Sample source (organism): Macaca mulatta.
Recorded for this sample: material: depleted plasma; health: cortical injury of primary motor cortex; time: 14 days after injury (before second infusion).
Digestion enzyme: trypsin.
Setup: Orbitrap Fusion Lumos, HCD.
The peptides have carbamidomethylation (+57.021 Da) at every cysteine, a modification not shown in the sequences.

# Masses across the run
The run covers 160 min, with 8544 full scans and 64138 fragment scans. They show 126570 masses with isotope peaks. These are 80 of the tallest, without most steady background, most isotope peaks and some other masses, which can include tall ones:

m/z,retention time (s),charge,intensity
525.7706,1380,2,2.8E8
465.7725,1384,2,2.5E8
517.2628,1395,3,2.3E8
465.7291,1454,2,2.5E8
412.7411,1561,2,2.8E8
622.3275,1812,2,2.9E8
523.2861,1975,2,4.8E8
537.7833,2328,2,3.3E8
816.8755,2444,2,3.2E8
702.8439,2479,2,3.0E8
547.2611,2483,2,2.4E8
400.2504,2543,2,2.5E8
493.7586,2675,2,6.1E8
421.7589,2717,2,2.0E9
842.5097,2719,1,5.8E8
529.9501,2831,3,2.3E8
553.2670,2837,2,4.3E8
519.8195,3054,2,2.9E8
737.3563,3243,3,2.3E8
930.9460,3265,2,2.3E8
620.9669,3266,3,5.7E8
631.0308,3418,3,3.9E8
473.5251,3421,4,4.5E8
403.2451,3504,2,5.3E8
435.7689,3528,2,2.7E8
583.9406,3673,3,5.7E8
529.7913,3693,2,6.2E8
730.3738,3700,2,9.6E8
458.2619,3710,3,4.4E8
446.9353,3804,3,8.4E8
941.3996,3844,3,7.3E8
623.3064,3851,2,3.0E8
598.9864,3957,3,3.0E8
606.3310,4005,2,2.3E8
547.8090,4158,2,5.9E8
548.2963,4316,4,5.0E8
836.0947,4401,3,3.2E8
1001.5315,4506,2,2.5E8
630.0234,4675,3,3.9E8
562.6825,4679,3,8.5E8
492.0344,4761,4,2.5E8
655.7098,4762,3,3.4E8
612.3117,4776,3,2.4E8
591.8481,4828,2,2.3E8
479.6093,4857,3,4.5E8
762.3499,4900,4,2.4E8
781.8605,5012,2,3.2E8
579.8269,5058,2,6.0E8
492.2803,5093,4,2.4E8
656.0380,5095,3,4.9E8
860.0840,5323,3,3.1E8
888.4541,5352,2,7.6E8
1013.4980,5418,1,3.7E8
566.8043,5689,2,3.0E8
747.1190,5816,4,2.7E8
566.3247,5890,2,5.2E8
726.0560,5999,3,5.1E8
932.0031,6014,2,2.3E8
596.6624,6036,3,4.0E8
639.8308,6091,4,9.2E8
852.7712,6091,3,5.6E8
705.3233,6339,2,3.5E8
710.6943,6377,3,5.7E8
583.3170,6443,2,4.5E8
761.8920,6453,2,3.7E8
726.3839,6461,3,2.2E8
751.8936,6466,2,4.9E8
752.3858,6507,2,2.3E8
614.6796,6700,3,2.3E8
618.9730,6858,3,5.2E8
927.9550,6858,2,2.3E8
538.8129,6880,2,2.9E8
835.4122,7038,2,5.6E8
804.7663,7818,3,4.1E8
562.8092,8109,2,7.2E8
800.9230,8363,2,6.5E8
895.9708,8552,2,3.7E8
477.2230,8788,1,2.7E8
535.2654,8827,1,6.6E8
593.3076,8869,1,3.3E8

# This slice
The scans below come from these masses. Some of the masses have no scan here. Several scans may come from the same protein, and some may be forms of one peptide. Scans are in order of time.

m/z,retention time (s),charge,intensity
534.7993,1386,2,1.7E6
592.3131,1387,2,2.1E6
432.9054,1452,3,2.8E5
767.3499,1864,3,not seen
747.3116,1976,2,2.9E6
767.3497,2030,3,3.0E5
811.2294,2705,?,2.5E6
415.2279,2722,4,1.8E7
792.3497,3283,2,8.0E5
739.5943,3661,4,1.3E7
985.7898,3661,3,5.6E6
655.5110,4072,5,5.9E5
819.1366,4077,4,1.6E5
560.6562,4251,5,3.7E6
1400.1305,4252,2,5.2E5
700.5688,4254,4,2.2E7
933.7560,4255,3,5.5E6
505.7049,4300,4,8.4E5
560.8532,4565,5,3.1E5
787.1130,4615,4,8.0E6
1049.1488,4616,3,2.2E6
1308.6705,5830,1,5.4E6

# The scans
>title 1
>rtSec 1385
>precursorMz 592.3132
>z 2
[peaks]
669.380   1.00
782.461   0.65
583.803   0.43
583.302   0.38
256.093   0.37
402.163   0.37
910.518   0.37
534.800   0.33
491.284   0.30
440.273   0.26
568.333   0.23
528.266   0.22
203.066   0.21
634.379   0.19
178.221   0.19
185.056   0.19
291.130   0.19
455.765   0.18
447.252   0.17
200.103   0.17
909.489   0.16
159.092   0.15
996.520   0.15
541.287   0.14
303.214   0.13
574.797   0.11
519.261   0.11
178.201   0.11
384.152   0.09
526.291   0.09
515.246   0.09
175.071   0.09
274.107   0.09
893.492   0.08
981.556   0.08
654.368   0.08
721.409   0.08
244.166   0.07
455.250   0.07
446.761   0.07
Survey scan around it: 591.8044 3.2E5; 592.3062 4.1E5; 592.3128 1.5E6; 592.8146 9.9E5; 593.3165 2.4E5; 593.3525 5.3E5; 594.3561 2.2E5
Sequences that fit:
- DSAQITQHRK (confidence 0.99)
Peak identities: 303.214 -> y2 +RK, 440.273 -> y3 +H, 568.333 -> y4 +Q, 669.380 -> y5 +T, 782.461 -> y6 +I, 910.518 -> y7 +Q, 455.765 -> y7++, 981.556 -> y8 +A, 491.284 -> y8++, 534.800 -> y9++ +S, 203.066 -> b2 +DS, 274.107 -> b3 +A, 402.163 -> b4 +Q, 515.246 -> b5 +I, 519.261 -> b9++, 893.492 -> y7-NH3, 446.761 -> y7-H2O++, 447.252 -> y7-NH3++, 526.291 -> y9-NH3++, 185.056 -> b2-H2O, 256.093 -> b3-H2O, 384.152 -> b4-H2O, 175.071 -> a2, 583.302 -> precursor-H2O++, 583.803 -> precursor-NH3++, 200.103 -> AQ internal

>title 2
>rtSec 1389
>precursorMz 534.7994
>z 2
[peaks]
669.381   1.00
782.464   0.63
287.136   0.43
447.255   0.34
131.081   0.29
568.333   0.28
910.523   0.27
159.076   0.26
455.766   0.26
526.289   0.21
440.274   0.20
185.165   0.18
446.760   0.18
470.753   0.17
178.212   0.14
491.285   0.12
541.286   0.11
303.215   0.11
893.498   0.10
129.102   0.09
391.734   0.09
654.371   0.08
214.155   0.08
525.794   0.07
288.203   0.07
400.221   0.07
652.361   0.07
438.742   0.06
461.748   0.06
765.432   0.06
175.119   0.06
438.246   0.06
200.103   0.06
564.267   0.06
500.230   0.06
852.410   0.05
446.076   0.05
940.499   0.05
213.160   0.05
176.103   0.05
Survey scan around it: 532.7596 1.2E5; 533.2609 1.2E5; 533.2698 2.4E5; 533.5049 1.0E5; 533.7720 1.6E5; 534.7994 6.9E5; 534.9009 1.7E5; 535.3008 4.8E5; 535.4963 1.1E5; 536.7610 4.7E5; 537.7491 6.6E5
Compared with scan 1, this peptide measures about 115.03 Da lighter. The two peak together, so the shorter may have broken off the longer in the ion source. Shared peaks include that scan's y2, y3, y4, y5, y6, y7, y7++ and y8++. Shifted by that mass, divided by the ion's charge: that scan's b3 to 159.076 (b2 here), b4 to 287.136 (b3 here), b5 to 400.221 (b4 here), b9++ to 461.748 (b8++ here).
Sequences that fit:
- SAQITQHRK (confidence 0.99)
Peak identities: 303.215 -> y2 +RK, 440.274 -> y3 +H, 568.333 -> y4 +Q, 669.381 -> y5 +T, 782.464 -> y6 +I, 391.734 -> y6++, 910.523 -> y7 +Q, 455.766 -> y7++, 491.285 -> y8++ +A, 159.076 -> b2 +SA, 287.136 -> b3 +Q, 400.221 -> b4 +I, 461.748 -> b8++, 129.102 -> y1-H2O, 652.361 -> y5-NH3, 765.432 -> y6-NH3, 893.498 -> y7-NH3, 446.760 -> y7-H2O++, 447.255 -> y7-NH3++, 131.081 -> a2, 525.794 -> precursor-H2O++, 526.289 -> precursor-NH3++, 200.103 -> AQ internal

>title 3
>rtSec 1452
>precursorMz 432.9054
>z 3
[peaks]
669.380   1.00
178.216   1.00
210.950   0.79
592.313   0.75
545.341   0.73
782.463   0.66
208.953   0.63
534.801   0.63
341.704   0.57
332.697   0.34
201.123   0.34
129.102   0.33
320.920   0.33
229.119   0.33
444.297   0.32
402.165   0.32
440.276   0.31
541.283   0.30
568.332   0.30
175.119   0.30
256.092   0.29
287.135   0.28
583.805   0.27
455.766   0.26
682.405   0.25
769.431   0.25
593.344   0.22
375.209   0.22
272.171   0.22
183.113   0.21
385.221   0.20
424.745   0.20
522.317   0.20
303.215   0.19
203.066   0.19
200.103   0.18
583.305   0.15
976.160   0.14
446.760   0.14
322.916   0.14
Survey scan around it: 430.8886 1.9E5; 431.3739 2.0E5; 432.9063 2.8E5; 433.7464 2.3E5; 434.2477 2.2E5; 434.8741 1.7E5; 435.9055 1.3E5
Compared with scan 1, the neutral mass is about 113.08 Da heavier. Recurring here: scan 1's y2, y3, y4, y5, y6, y7++ and y9++.
Sequences that fit:
- LDSAQITQHRK (confidence 0.99)
Peak identities: 303.215 -> y2 +RK, 440.276 -> y3 +H, 568.332 -> y4 +Q, 669.380 -> y5 +T, 782.463 -> y6 +I, 455.766 -> y7++ +Q, 534.801 -> y9++ +SA, 592.313 -> y10++ +D, 229.119 -> b2 +LD, 129.102 -> y1-H2O, 446.760 -> y7-H2O++, 583.305 -> y10-H2O++, 583.805 -> y10-NH3++, 201.123 -> a2, 287.135 -> SAQ internal, 402.165 -> DSAQ internal

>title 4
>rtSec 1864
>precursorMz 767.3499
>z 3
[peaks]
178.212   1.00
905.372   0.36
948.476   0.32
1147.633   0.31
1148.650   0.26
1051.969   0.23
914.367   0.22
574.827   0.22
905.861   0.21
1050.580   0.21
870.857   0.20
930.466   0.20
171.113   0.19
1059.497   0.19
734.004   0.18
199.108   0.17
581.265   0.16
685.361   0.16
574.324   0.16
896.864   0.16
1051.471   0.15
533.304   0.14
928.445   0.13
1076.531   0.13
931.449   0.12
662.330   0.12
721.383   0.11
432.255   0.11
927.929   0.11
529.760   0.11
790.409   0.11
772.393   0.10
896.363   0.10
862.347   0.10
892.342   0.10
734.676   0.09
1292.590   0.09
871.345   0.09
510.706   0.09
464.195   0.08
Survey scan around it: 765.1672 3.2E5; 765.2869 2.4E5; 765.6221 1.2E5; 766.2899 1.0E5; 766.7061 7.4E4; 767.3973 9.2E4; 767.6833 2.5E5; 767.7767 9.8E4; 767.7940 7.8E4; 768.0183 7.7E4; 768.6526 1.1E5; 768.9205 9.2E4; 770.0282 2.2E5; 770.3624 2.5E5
Sequences that fit:
- TPSCGDNCNFPPKIAHGHYK (confidence 0.60)
Peak identities: 1050.580 -> y9, 1147.633 -> y10 +P, 574.324 -> y10++, 927.929 -> y16++, 1051.471 -> y18++ +SC, 199.108 -> b2 +TP, 171.113 -> a2, 574.827 -> y10++ iso1, 1051.969 -> y18++ iso1

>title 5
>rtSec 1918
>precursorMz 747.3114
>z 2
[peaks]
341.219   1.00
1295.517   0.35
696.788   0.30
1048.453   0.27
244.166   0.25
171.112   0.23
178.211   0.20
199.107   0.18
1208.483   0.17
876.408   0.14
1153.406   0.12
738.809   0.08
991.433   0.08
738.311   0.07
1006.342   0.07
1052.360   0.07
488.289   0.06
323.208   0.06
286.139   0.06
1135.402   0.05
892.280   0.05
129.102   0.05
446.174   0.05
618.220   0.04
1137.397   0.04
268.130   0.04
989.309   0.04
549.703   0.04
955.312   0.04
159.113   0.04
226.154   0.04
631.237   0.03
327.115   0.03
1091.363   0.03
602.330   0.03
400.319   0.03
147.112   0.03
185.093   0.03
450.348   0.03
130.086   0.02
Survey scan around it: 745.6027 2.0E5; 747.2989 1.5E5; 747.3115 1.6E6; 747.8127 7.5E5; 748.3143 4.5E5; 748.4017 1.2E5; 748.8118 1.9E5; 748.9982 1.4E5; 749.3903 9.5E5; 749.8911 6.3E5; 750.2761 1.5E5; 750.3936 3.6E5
Sequences that fit:
- TPSCGDNCNFPPK (confidence 0.99)
Peak identities: 147.112 -> y1 +K, 244.166 -> y2 +P, 341.219 -> y3 +P, 488.289 -> y4 +F, 602.330 -> y5 +N, 876.408 -> y7 +NC, 991.433 -> y8 +D, 1048.453 -> y9 +G, 1208.483 -> y10 +C, 1295.517 -> y11 +S, 696.788 -> y12++ +P, 199.107 -> b2 +TP, 286.139 -> b3 +S, 446.174 -> b4 +C, 618.220 -> b6 +GD, 1006.342 -> b9 +NCN, 1153.406 -> b10 +F, 129.102 -> y1-H2O, 130.086 -> y1-NH3, 226.154 -> y2-H2O, 323.208 -> y3-H2O, 268.130 -> b3-H2O, 989.309 -> b9-NH3, 1135.402 -> b10-H2O, 171.112 -> a2, 738.311 -> precursor-H2O++, 185.093 -> PS internal, 738.809 -> precursor-H2O++ iso1

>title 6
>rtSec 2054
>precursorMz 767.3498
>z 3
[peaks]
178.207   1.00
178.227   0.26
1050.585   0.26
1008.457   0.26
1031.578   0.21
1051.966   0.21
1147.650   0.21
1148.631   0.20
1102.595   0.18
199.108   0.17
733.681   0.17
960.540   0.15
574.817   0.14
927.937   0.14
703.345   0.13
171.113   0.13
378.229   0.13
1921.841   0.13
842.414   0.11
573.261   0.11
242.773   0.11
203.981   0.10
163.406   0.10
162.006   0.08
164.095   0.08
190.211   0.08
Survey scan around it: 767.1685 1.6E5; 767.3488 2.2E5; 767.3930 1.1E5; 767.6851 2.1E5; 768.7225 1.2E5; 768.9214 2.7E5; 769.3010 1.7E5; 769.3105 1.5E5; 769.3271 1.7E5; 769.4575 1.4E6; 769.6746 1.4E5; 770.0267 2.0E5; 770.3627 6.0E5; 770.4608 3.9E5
Against scan 5, this peptide measures about 806.42 Da heavier. The peaks in common include scan 5's b2. Moved by the same mass: that scan's y2 to 1050.585 (y9 here), y3 to 1147.650 (y10 here).
Sequences that fit:
- TPSCGDNCNFPPKIAHGHYK (confidence 0.60)
Peak identities: 1050.585 -> y9, 1147.650 -> y10 +P, 927.937 -> y16++, 199.108 -> b2 +TP, 171.113 -> a2

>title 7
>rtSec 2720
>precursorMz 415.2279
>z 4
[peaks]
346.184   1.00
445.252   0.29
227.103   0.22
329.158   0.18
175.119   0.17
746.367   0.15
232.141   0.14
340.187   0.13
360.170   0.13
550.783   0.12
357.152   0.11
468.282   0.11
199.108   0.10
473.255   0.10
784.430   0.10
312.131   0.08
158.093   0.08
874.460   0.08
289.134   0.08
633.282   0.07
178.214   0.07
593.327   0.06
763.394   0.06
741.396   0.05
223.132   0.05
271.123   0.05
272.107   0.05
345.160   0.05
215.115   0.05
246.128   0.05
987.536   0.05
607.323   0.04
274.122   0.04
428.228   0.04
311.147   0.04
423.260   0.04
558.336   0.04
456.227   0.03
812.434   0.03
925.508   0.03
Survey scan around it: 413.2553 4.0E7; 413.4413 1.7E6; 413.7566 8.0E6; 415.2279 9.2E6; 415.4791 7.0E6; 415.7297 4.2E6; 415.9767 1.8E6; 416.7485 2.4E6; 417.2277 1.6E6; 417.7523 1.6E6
Sequences that fit:
- CKALCLKPELVNGR (confidence 0.50)
- CKALCLKPEIVNGR (confidence 0.50)
These differ only by I and L, which have the same mass.
Peak identities (best match): 175.119 -> y1 +R, 232.141 -> y2 +G, 346.184 -> y3 +N, 445.252 -> y4 +V, 223.132 -> y4++, 558.336 -> y5 +L, 784.430 -> y7 +PE, 593.327 -> y10++ +CLK, 289.134 -> b2 +CK, 360.170 -> b3 +A, 473.255 -> b4 +L, 633.282 -> b5 +C, 746.367 -> b6 +L, 874.460 -> b7 +K, 550.783 -> b9++ +PE, 607.323 -> b10++ +L, 158.093 -> y1-NH3, 215.115 -> y2-NH3, 329.158 -> y3-NH3, 428.228 -> y4-NH3, 271.123 -> b2-H2O, 272.107 -> b2-NH3, 456.227 -> b4-NH3, 199.108 -> PE-CO internal, 227.103 -> PE internal, 246.128 -> LC-CO internal, 274.122 -> LC internal, 340.187 -> PEL internal, 345.160 -> ALC internal, 468.282 -> LKPE internal

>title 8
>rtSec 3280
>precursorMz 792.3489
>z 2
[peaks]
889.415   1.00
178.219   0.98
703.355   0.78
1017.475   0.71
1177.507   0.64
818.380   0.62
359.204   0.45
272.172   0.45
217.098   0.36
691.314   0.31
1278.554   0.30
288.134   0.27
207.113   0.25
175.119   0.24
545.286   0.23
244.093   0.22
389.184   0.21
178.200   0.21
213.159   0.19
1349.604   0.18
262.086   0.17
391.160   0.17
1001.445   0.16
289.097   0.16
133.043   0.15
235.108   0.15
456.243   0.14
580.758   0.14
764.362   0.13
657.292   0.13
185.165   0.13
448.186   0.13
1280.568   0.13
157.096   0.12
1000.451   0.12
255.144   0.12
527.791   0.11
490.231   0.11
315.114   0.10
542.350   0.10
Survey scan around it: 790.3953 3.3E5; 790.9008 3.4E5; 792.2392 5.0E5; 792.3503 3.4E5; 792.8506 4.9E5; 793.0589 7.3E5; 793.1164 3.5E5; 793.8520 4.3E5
Sequences that fit:
- FSATCQADGTWSPR (confidence 0.99)
Peak identities: 175.119 -> y1 +R, 272.172 -> y2 +P, 359.204 -> y3 +S, 545.286 -> y4 +W, 703.355 -> y6 +GT, 818.380 -> y7 +D, 889.415 -> y8 +A, 1017.475 -> y9 +Q, 1177.507 -> y10 +C, 1278.554 -> y11 +T, 235.108 -> b2 +FS, 255.144 -> y2-NH3, 1000.451 -> y9-NH3, 217.098 -> b2-H2O, 288.134 -> b3-H2O, 389.184 -> b4-H2O, 207.113 -> a2, 244.093 -> ADG internal, 262.086 -> TC internal, 289.097 -> CQ internal, 133.043 -> imm. C(cam)

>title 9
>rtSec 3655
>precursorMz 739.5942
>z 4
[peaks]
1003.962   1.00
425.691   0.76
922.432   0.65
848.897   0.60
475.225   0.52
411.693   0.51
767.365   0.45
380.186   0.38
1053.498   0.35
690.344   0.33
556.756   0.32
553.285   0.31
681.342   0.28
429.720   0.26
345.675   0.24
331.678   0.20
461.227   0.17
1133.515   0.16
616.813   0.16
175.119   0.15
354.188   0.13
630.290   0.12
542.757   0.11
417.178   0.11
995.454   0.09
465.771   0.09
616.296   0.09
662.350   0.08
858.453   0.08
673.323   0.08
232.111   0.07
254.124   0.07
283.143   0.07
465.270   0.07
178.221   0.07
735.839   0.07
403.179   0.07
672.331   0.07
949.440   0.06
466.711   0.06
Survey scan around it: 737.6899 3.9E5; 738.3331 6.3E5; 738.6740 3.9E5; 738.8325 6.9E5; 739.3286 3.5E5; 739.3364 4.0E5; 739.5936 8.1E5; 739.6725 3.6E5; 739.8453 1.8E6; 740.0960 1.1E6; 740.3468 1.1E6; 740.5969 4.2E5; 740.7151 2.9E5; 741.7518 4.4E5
Sequences that fit:
- NRPANHCVYFYGDEISFSCHGIRR (confidence 0.90)
Peak identities: 175.119 -> y1 +R, 681.342 -> y11++, 767.365 -> y13++ +GD, 848.897 -> y14++ +Y, 922.432 -> y15++ +F, 1003.962 -> y16++ +Y, 1053.498 -> y17++ +V, 1133.515 -> y18++ +C, 553.285 -> b5, 690.344 -> b6 +H, 345.675 -> b6++, 425.691 -> b7++ +C, 949.440 -> b8 +V, 475.225 -> b8++, 556.756 -> b9++ +Y, 630.290 -> b10++ +F, 995.454 -> y16-NH3++, 254.124 -> b2-NH3, 672.331 -> b6-H2O, 673.323 -> b6-NH3, 417.178 -> b7-NH3++, 466.711 -> b8-NH3++, 662.350 -> a6

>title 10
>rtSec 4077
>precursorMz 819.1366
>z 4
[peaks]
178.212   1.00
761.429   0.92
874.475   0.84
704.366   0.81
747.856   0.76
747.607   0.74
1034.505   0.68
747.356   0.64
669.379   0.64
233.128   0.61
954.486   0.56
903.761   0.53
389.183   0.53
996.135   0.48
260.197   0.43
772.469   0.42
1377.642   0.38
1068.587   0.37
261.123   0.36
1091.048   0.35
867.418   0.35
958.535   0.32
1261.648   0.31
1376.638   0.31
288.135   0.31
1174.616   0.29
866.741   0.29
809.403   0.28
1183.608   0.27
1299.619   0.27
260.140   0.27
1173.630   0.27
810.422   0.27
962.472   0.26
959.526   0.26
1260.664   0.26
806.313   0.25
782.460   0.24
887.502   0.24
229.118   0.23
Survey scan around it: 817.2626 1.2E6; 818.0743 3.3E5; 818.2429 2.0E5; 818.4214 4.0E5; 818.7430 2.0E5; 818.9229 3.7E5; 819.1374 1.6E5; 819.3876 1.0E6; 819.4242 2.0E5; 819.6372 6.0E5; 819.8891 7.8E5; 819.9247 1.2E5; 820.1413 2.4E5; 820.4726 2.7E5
Sequences that fit:
- WTPYQGCEALCCPEPKLDSAQITQHRK (confidence 0.90)
Peak identities: 669.379 -> y5, 782.460 -> y6 +I, 1068.587 -> y9 +SAQ, 1183.608 -> y10 +D, 761.429 -> y13++ +PKL, 874.475 -> y15++ +PE, 954.486 -> y16++ +C, 1034.505 -> y17++ +C, 1091.048 -> y18++ +L, 1299.619 -> y22++, 866.741 -> y22+++, 996.135 -> y25+++ +PYQ, 747.356 -> y25++++, 288.135 -> b2 +WT, 260.140 -> a2, 389.183 -> PYQ internal, 747.607 -> y25++++ iso1, 747.856 -> y25++++ iso2

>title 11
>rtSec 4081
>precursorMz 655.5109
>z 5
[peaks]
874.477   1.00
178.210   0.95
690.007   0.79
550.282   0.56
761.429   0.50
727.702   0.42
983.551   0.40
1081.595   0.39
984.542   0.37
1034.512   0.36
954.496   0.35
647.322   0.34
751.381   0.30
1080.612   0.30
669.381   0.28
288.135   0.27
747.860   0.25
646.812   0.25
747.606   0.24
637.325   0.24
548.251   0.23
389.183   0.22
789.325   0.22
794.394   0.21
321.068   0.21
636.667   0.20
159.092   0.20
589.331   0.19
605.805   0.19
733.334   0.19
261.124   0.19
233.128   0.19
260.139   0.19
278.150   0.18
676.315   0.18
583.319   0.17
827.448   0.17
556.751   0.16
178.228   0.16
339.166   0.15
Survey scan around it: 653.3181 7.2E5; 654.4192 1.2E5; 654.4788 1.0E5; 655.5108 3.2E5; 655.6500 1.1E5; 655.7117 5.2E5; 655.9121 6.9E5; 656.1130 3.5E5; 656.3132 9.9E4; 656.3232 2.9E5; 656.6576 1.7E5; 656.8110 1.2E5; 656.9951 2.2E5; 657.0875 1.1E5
The same neutral mass as scan 10, in a different charge state and at about the same time. The peaks in common include that scan's b2, y5, y13++, y15++, y16++ and y17++.
Sequences that fit:
- WTPYQGCEALCCPEPKLDSAQITQHRK (confidence 0.90)
Peak identities: 669.381 -> y5, 761.429 -> y13++, 874.477 -> y15++ +PE, 583.319 -> y15+++, 954.496 -> y16++ +C, 636.667 -> y16+++, 1034.512 -> y17++ +C, 690.007 -> y17+++, 727.702 -> y18+++ +L, 751.381 -> y19+++ +A, 794.394 -> y20+++ +E, 288.135 -> b2 +WT, 548.251 -> b4 +PY, 676.315 -> b5 +Q, 733.334 -> b6 +G, 260.139 -> a2, 233.128 -> PY-CO internal, 261.124 -> PY internal, 321.068 -> CC internal, 389.183 -> PYQ internal, 159.092 -> imm. W

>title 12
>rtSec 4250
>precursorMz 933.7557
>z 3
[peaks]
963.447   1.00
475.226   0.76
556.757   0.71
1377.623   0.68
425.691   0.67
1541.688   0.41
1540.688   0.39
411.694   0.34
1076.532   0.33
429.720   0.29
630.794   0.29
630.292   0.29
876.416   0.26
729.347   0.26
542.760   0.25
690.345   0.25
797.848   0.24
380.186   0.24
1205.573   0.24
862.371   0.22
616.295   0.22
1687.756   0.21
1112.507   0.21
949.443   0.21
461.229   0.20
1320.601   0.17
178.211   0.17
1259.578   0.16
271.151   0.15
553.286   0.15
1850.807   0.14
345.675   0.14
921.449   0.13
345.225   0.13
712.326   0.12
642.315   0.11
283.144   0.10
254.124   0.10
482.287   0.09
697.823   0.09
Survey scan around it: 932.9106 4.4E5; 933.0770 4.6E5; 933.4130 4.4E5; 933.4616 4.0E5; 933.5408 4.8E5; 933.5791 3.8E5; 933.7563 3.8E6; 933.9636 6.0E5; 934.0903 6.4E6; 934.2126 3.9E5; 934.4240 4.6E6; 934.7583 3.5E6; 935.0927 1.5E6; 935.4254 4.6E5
Relative to scan 9, this peptide measures about 156.10 Da lighter. Shared peaks include scan 9's b5, b6, b6++, b7++, b8, b8++, b9++ and b10++.
Sequences that fit:
- NRPANHCVYFYGDEISFSCHGIR (confidence 0.99)
Peak identities: 345.225 -> y3 +GIR, 482.287 -> y4 +H, 642.315 -> y5 +C, 729.347 -> y6 +S, 876.416 -> y7 +F, 963.447 -> y8 +S, 1076.532 -> y9 +I, 1205.573 -> y10 +E, 1320.601 -> y11 +D, 1377.623 -> y12 +G, 1540.688 -> y13 +Y, 1687.756 -> y14 +F, 1850.807 -> y15 +Y, 271.151 -> b2 +NR, 553.286 -> b5 +PAN, 690.345 -> b6 +H, 345.675 -> b6++, 425.691 -> b7++ +C, 949.443 -> b8 +V, 475.226 -> b8++, 1112.507 -> b9 +Y, 556.757 -> b9++, 1259.578 -> b10 +F, 630.292 -> b10++, 797.848 -> b13++ +YGD, 862.371 -> b14++ +E, 712.326 -> y6-NH3, 254.124 -> b2-NH3, 921.449 -> a8, 630.794 -> b10++ iso1, 1541.688 -> y13 iso1

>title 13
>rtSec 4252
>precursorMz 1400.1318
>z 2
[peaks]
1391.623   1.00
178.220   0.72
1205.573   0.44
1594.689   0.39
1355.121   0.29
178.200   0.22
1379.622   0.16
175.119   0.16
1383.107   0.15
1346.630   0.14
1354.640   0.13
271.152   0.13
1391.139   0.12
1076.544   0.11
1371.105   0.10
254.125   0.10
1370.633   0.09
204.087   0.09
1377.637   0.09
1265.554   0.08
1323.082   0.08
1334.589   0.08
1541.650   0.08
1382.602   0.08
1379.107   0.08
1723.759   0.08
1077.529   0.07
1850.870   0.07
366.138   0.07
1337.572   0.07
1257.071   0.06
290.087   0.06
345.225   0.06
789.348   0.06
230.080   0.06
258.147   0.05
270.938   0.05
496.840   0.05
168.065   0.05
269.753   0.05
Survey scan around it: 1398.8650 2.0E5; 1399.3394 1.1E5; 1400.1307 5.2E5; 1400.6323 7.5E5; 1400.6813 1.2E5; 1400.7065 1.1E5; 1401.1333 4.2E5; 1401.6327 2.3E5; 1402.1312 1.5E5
The same neutral mass as scan 12, at another charge and at about the same time. The peaks in common include that scan's b2, y3, y9, y10 and y12.
Sequences that fit:
- NRPANHCVYFYGDEISFSCHGIR (confidence 0.90)
Peak identities: 175.119 -> y1 +R, 345.225 -> y3 +GI, 1076.544 -> y9, 1205.573 -> y10 +E, 1377.637 -> y12 +GD, 271.152 -> b2 +NR, 1594.689 -> b13, 1723.759 -> b14 +E, 1334.589 -> y22-NH3++, 254.125 -> b2-NH3, 789.348 -> b13-NH3++, 1391.139 -> precursor-H2O++, 1391.623 -> precursor-NH3++

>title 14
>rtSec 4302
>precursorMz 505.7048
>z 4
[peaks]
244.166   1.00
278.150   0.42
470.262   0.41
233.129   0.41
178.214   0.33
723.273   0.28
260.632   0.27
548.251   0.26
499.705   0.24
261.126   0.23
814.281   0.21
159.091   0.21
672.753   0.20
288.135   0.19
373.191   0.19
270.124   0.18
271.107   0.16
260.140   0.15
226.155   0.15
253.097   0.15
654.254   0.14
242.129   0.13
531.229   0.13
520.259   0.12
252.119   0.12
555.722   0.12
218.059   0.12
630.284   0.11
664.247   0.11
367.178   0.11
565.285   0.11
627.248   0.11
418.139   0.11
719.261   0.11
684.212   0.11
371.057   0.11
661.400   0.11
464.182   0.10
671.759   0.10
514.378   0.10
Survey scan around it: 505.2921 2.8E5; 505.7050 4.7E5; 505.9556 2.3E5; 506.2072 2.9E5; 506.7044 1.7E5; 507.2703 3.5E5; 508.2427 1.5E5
Against scan 10, this peptide measures about 1253.73 Da lighter. Recurring here: scan 10's b2. Shifted by that mass, divided by the ion's charge: scan 10's y18++ to 464.182 (y7++ here), y22++ to 672.753 (y11++ here).
Sequences that fit:
- WTPYQGCEALCCPEPK and an aluminium ion in place of three protons (+23.958 Da), position not fixed by the fragments (confidence 0.90)
Peak identities: 244.166 -> y2 +PK, 654.254 -> y5 +CPE[+23.9581], 814.281 -> y6 +C, 464.182 -> y7++ +L, 499.705 -> y8++ +A, 672.753 -> y11++ +GCE, 288.135 -> b2 +WT, 548.251 -> b4 +PY, 226.155 -> y2-H2O, 270.124 -> b2-H2O, 367.178 -> b3-H2O, 260.140 -> a2, 520.259 -> a4, 218.059 -> GC internal, 233.129 -> PY-CO internal, 261.126 -> PY internal, 418.139 -> GCEA internal, 159.091 -> imm. W

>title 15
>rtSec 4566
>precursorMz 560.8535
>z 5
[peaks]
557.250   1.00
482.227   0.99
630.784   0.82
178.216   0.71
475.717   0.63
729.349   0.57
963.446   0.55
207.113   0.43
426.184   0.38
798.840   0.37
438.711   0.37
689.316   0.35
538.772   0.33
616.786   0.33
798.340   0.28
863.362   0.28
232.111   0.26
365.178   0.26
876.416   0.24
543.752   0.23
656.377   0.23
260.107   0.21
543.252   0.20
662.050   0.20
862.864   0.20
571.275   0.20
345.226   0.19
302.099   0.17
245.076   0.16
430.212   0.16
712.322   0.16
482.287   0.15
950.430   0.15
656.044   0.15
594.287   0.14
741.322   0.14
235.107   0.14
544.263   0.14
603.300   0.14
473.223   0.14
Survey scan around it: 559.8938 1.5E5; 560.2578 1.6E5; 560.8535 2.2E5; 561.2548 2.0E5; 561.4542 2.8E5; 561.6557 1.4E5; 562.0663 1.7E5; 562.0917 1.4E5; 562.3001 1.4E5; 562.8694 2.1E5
Relative to scan 12, this peptide measures about 0.99 Da heavier. Shared peaks include that scan's y3, y4, y6, y7 and y8. Shifted by that mass, divided by the ion's charge: scan 12's b7++ to 426.184, b8 to 950.430, b8++ to 475.717, b9++ to 557.250, b10++ to 630.784.
Sequences that fit:
- N[+0.9840]RPANHCVYFYGDEISFSCHGIR (confidence 0.55)
- NRPAN[+0.9840]HCVYFYGDEISFSCHGIR (confidence 0.40)
The fragments leave the site open.
Peak identities (best match): 345.226 -> y3 +GIR, 482.287 -> y4 +H, 729.349 -> y6 +SC, 365.178 -> y6++, 876.416 -> y7 +F, 438.711 -> y7++, 963.446 -> y8 +S, 482.227 -> y8++, 538.772 -> y9++ +I, 689.316 -> y12++ +GDE, 426.184 -> b7++, 950.430 -> b8 +V, 475.717 -> b8++, 557.250 -> b9++ +Y, 630.784 -> b10++ +F, 712.322 -> b11++ +Y, 798.340 -> b13++ +GD, 862.864 -> b14++ +E, 473.223 -> y8-H2O++, 594.287 -> y10-H2O++, 207.113 -> SF-CO internal, 232.111 -> CV-CO internal, 235.107 -> SF internal, 245.076 -> DE internal, 260.107 -> CV internal, 302.099 -> GDE internal, 798.840 -> b13++ iso1, 863.362 -> b14++ iso1

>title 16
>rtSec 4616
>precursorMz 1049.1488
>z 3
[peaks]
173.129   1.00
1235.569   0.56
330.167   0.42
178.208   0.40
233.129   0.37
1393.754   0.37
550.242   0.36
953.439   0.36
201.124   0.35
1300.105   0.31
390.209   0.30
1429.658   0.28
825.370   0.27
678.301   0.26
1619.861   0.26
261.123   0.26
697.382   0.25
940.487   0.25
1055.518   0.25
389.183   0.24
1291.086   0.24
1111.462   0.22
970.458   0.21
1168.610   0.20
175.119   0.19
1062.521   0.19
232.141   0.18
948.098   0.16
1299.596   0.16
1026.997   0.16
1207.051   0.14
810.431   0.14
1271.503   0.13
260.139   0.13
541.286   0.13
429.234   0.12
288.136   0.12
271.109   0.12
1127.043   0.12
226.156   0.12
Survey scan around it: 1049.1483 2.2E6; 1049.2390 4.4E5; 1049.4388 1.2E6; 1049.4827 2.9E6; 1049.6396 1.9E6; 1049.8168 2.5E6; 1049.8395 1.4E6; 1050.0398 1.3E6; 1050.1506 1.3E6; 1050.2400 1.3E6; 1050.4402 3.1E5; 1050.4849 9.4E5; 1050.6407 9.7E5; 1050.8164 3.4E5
Compared with scan 10, this peptide measures about 128.09 Da lighter. The peaks in common include scan 10's b2. Moved by the same mass, divided by the ion's charge: that scan's y5 to 541.286 (y4 here), y9 to 940.487 (y8 here), y10 to 1055.518 (y9 here), y13++ to 697.382 (y12++ here), y15++ to 810.431 (y14++ here).
Sequences that fit:
- WTPYQGCEALCCPEPKLDSAQITQHR (confidence 0.99)
Peak identities: 175.119 -> y1 +R, 541.286 -> y4 +TQH, 940.487 -> y8, 1055.518 -> y9 +D, 1168.610 -> y10 +L, 1393.754 -> y12 +PK, 697.382 -> y12++, 1619.861 -> y14 +PE, 810.431 -> y14++, 970.458 -> y16++ +CC, 1026.997 -> y17++ +L, 1062.521 -> y18++ +A, 1127.043 -> y19++ +E, 1207.051 -> y20++ +C, 1235.569 -> y21++ +G, 1299.596 -> y22++ +Q, 1429.658 -> y24++ +PY, 953.439 -> y24+++, 288.136 -> b2 +WT, 1291.086 -> y22-NH3++, 260.139 -> a2, 226.156 -> PK internal, 233.129 -> PY-CO internal, 261.123 -> PY internal, 389.183 -> PYQ internal, 1300.105 -> y22++ iso1

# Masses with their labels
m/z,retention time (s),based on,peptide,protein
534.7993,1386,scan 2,SAQITQHRK,C4b-binding protein alpha chain (G7MEQ0)
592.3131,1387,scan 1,DSAQITQHRK,C4b-binding protein alpha chain (G7MEQ0)
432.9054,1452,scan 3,LDSAQITQHRK,C4b-binding protein alpha chain (G7MEQ0)
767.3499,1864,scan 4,TPSCGDNCNFPPKIAHGHYK (uncertain),"C4b-binding protein alpha chain (G7MEQ0), if the peptide is right"
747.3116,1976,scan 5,TPSCGDNCNFPPK,C4b-binding protein alpha chain (G7MEQ0)
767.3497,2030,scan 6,TPSCGDNCNFPPKIAHGHYK (uncertain),"C4b-binding protein alpha chain (G7MEQ0), if the peptide is right"
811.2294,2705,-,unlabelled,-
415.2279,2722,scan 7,CKALCLKPELVNGR (I or L uncertain),C4b-binding protein alpha chain (G7MEQ0)
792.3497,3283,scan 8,FSATCQADGTWSPR,C4b-binding protein alpha chain (G7MEQ0)
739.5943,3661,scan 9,NRPANHCVYFYGDEISFSCHGIRR,C4b-binding protein alpha chain (G7MEQ0)
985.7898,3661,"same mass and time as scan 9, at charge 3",NRPANHCVYFYGDEISFSCHGIRR,C4b-binding protein alpha chain (G7MEQ0)
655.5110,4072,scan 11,WTPYQGCEALCCPEPKLDSAQITQHRK,C4b-binding protein alpha chain (G7MEQ0)
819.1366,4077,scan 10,WTPYQGCEALCCPEPKLDSAQITQHRK,C4b-binding protein alpha chain (G7MEQ0)
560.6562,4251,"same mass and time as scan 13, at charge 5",NRPANHCVYFYGDEISFSCHGIR,C4b-binding protein alpha chain (G7MEQ0)
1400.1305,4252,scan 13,NRPANHCVYFYGDEISFSCHGIR,C4b-binding protein alpha chain (G7MEQ0)
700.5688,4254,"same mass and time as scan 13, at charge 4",NRPANHCVYFYGDEISFSCHGIR,C4b-binding protein alpha chain (G7MEQ0)
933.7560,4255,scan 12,NRPANHCVYFYGDEISFSCHGIR,C4b-binding protein alpha chain (G7MEQ0)
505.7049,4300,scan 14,WTPYQGCEALCCPEPK + an aluminium ion in place of three protons (+23.958 Da) (site open),C4b-binding protein alpha chain (G7MEQ0)
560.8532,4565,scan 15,N[+0.9840]RPANHCVYFYGDEISFSCHGIR (site uncertain),C4b-binding protein alpha chain (G7MEQ0)
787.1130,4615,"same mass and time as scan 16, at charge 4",WTPYQGCEALCCPEPKLDSAQITQHR,C4b-binding protein alpha chain (G7MEQ0)
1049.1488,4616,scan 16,WTPYQGCEALCCPEPKLDSAQITQHR,C4b-binding protein alpha chain (G7MEQ0)
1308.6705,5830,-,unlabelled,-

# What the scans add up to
- Scans 1, 2, 3, 5, 7, 8, 9, 10, 11, 12, 13, 14, 15 and 16: 11 peptides of C4b-binding protein alpha chain (EGK_01711, G7MEQ0). These scans cover residues 427-504 and 553-566 of its 670 residues. Scans 4 and 6 may belong here too.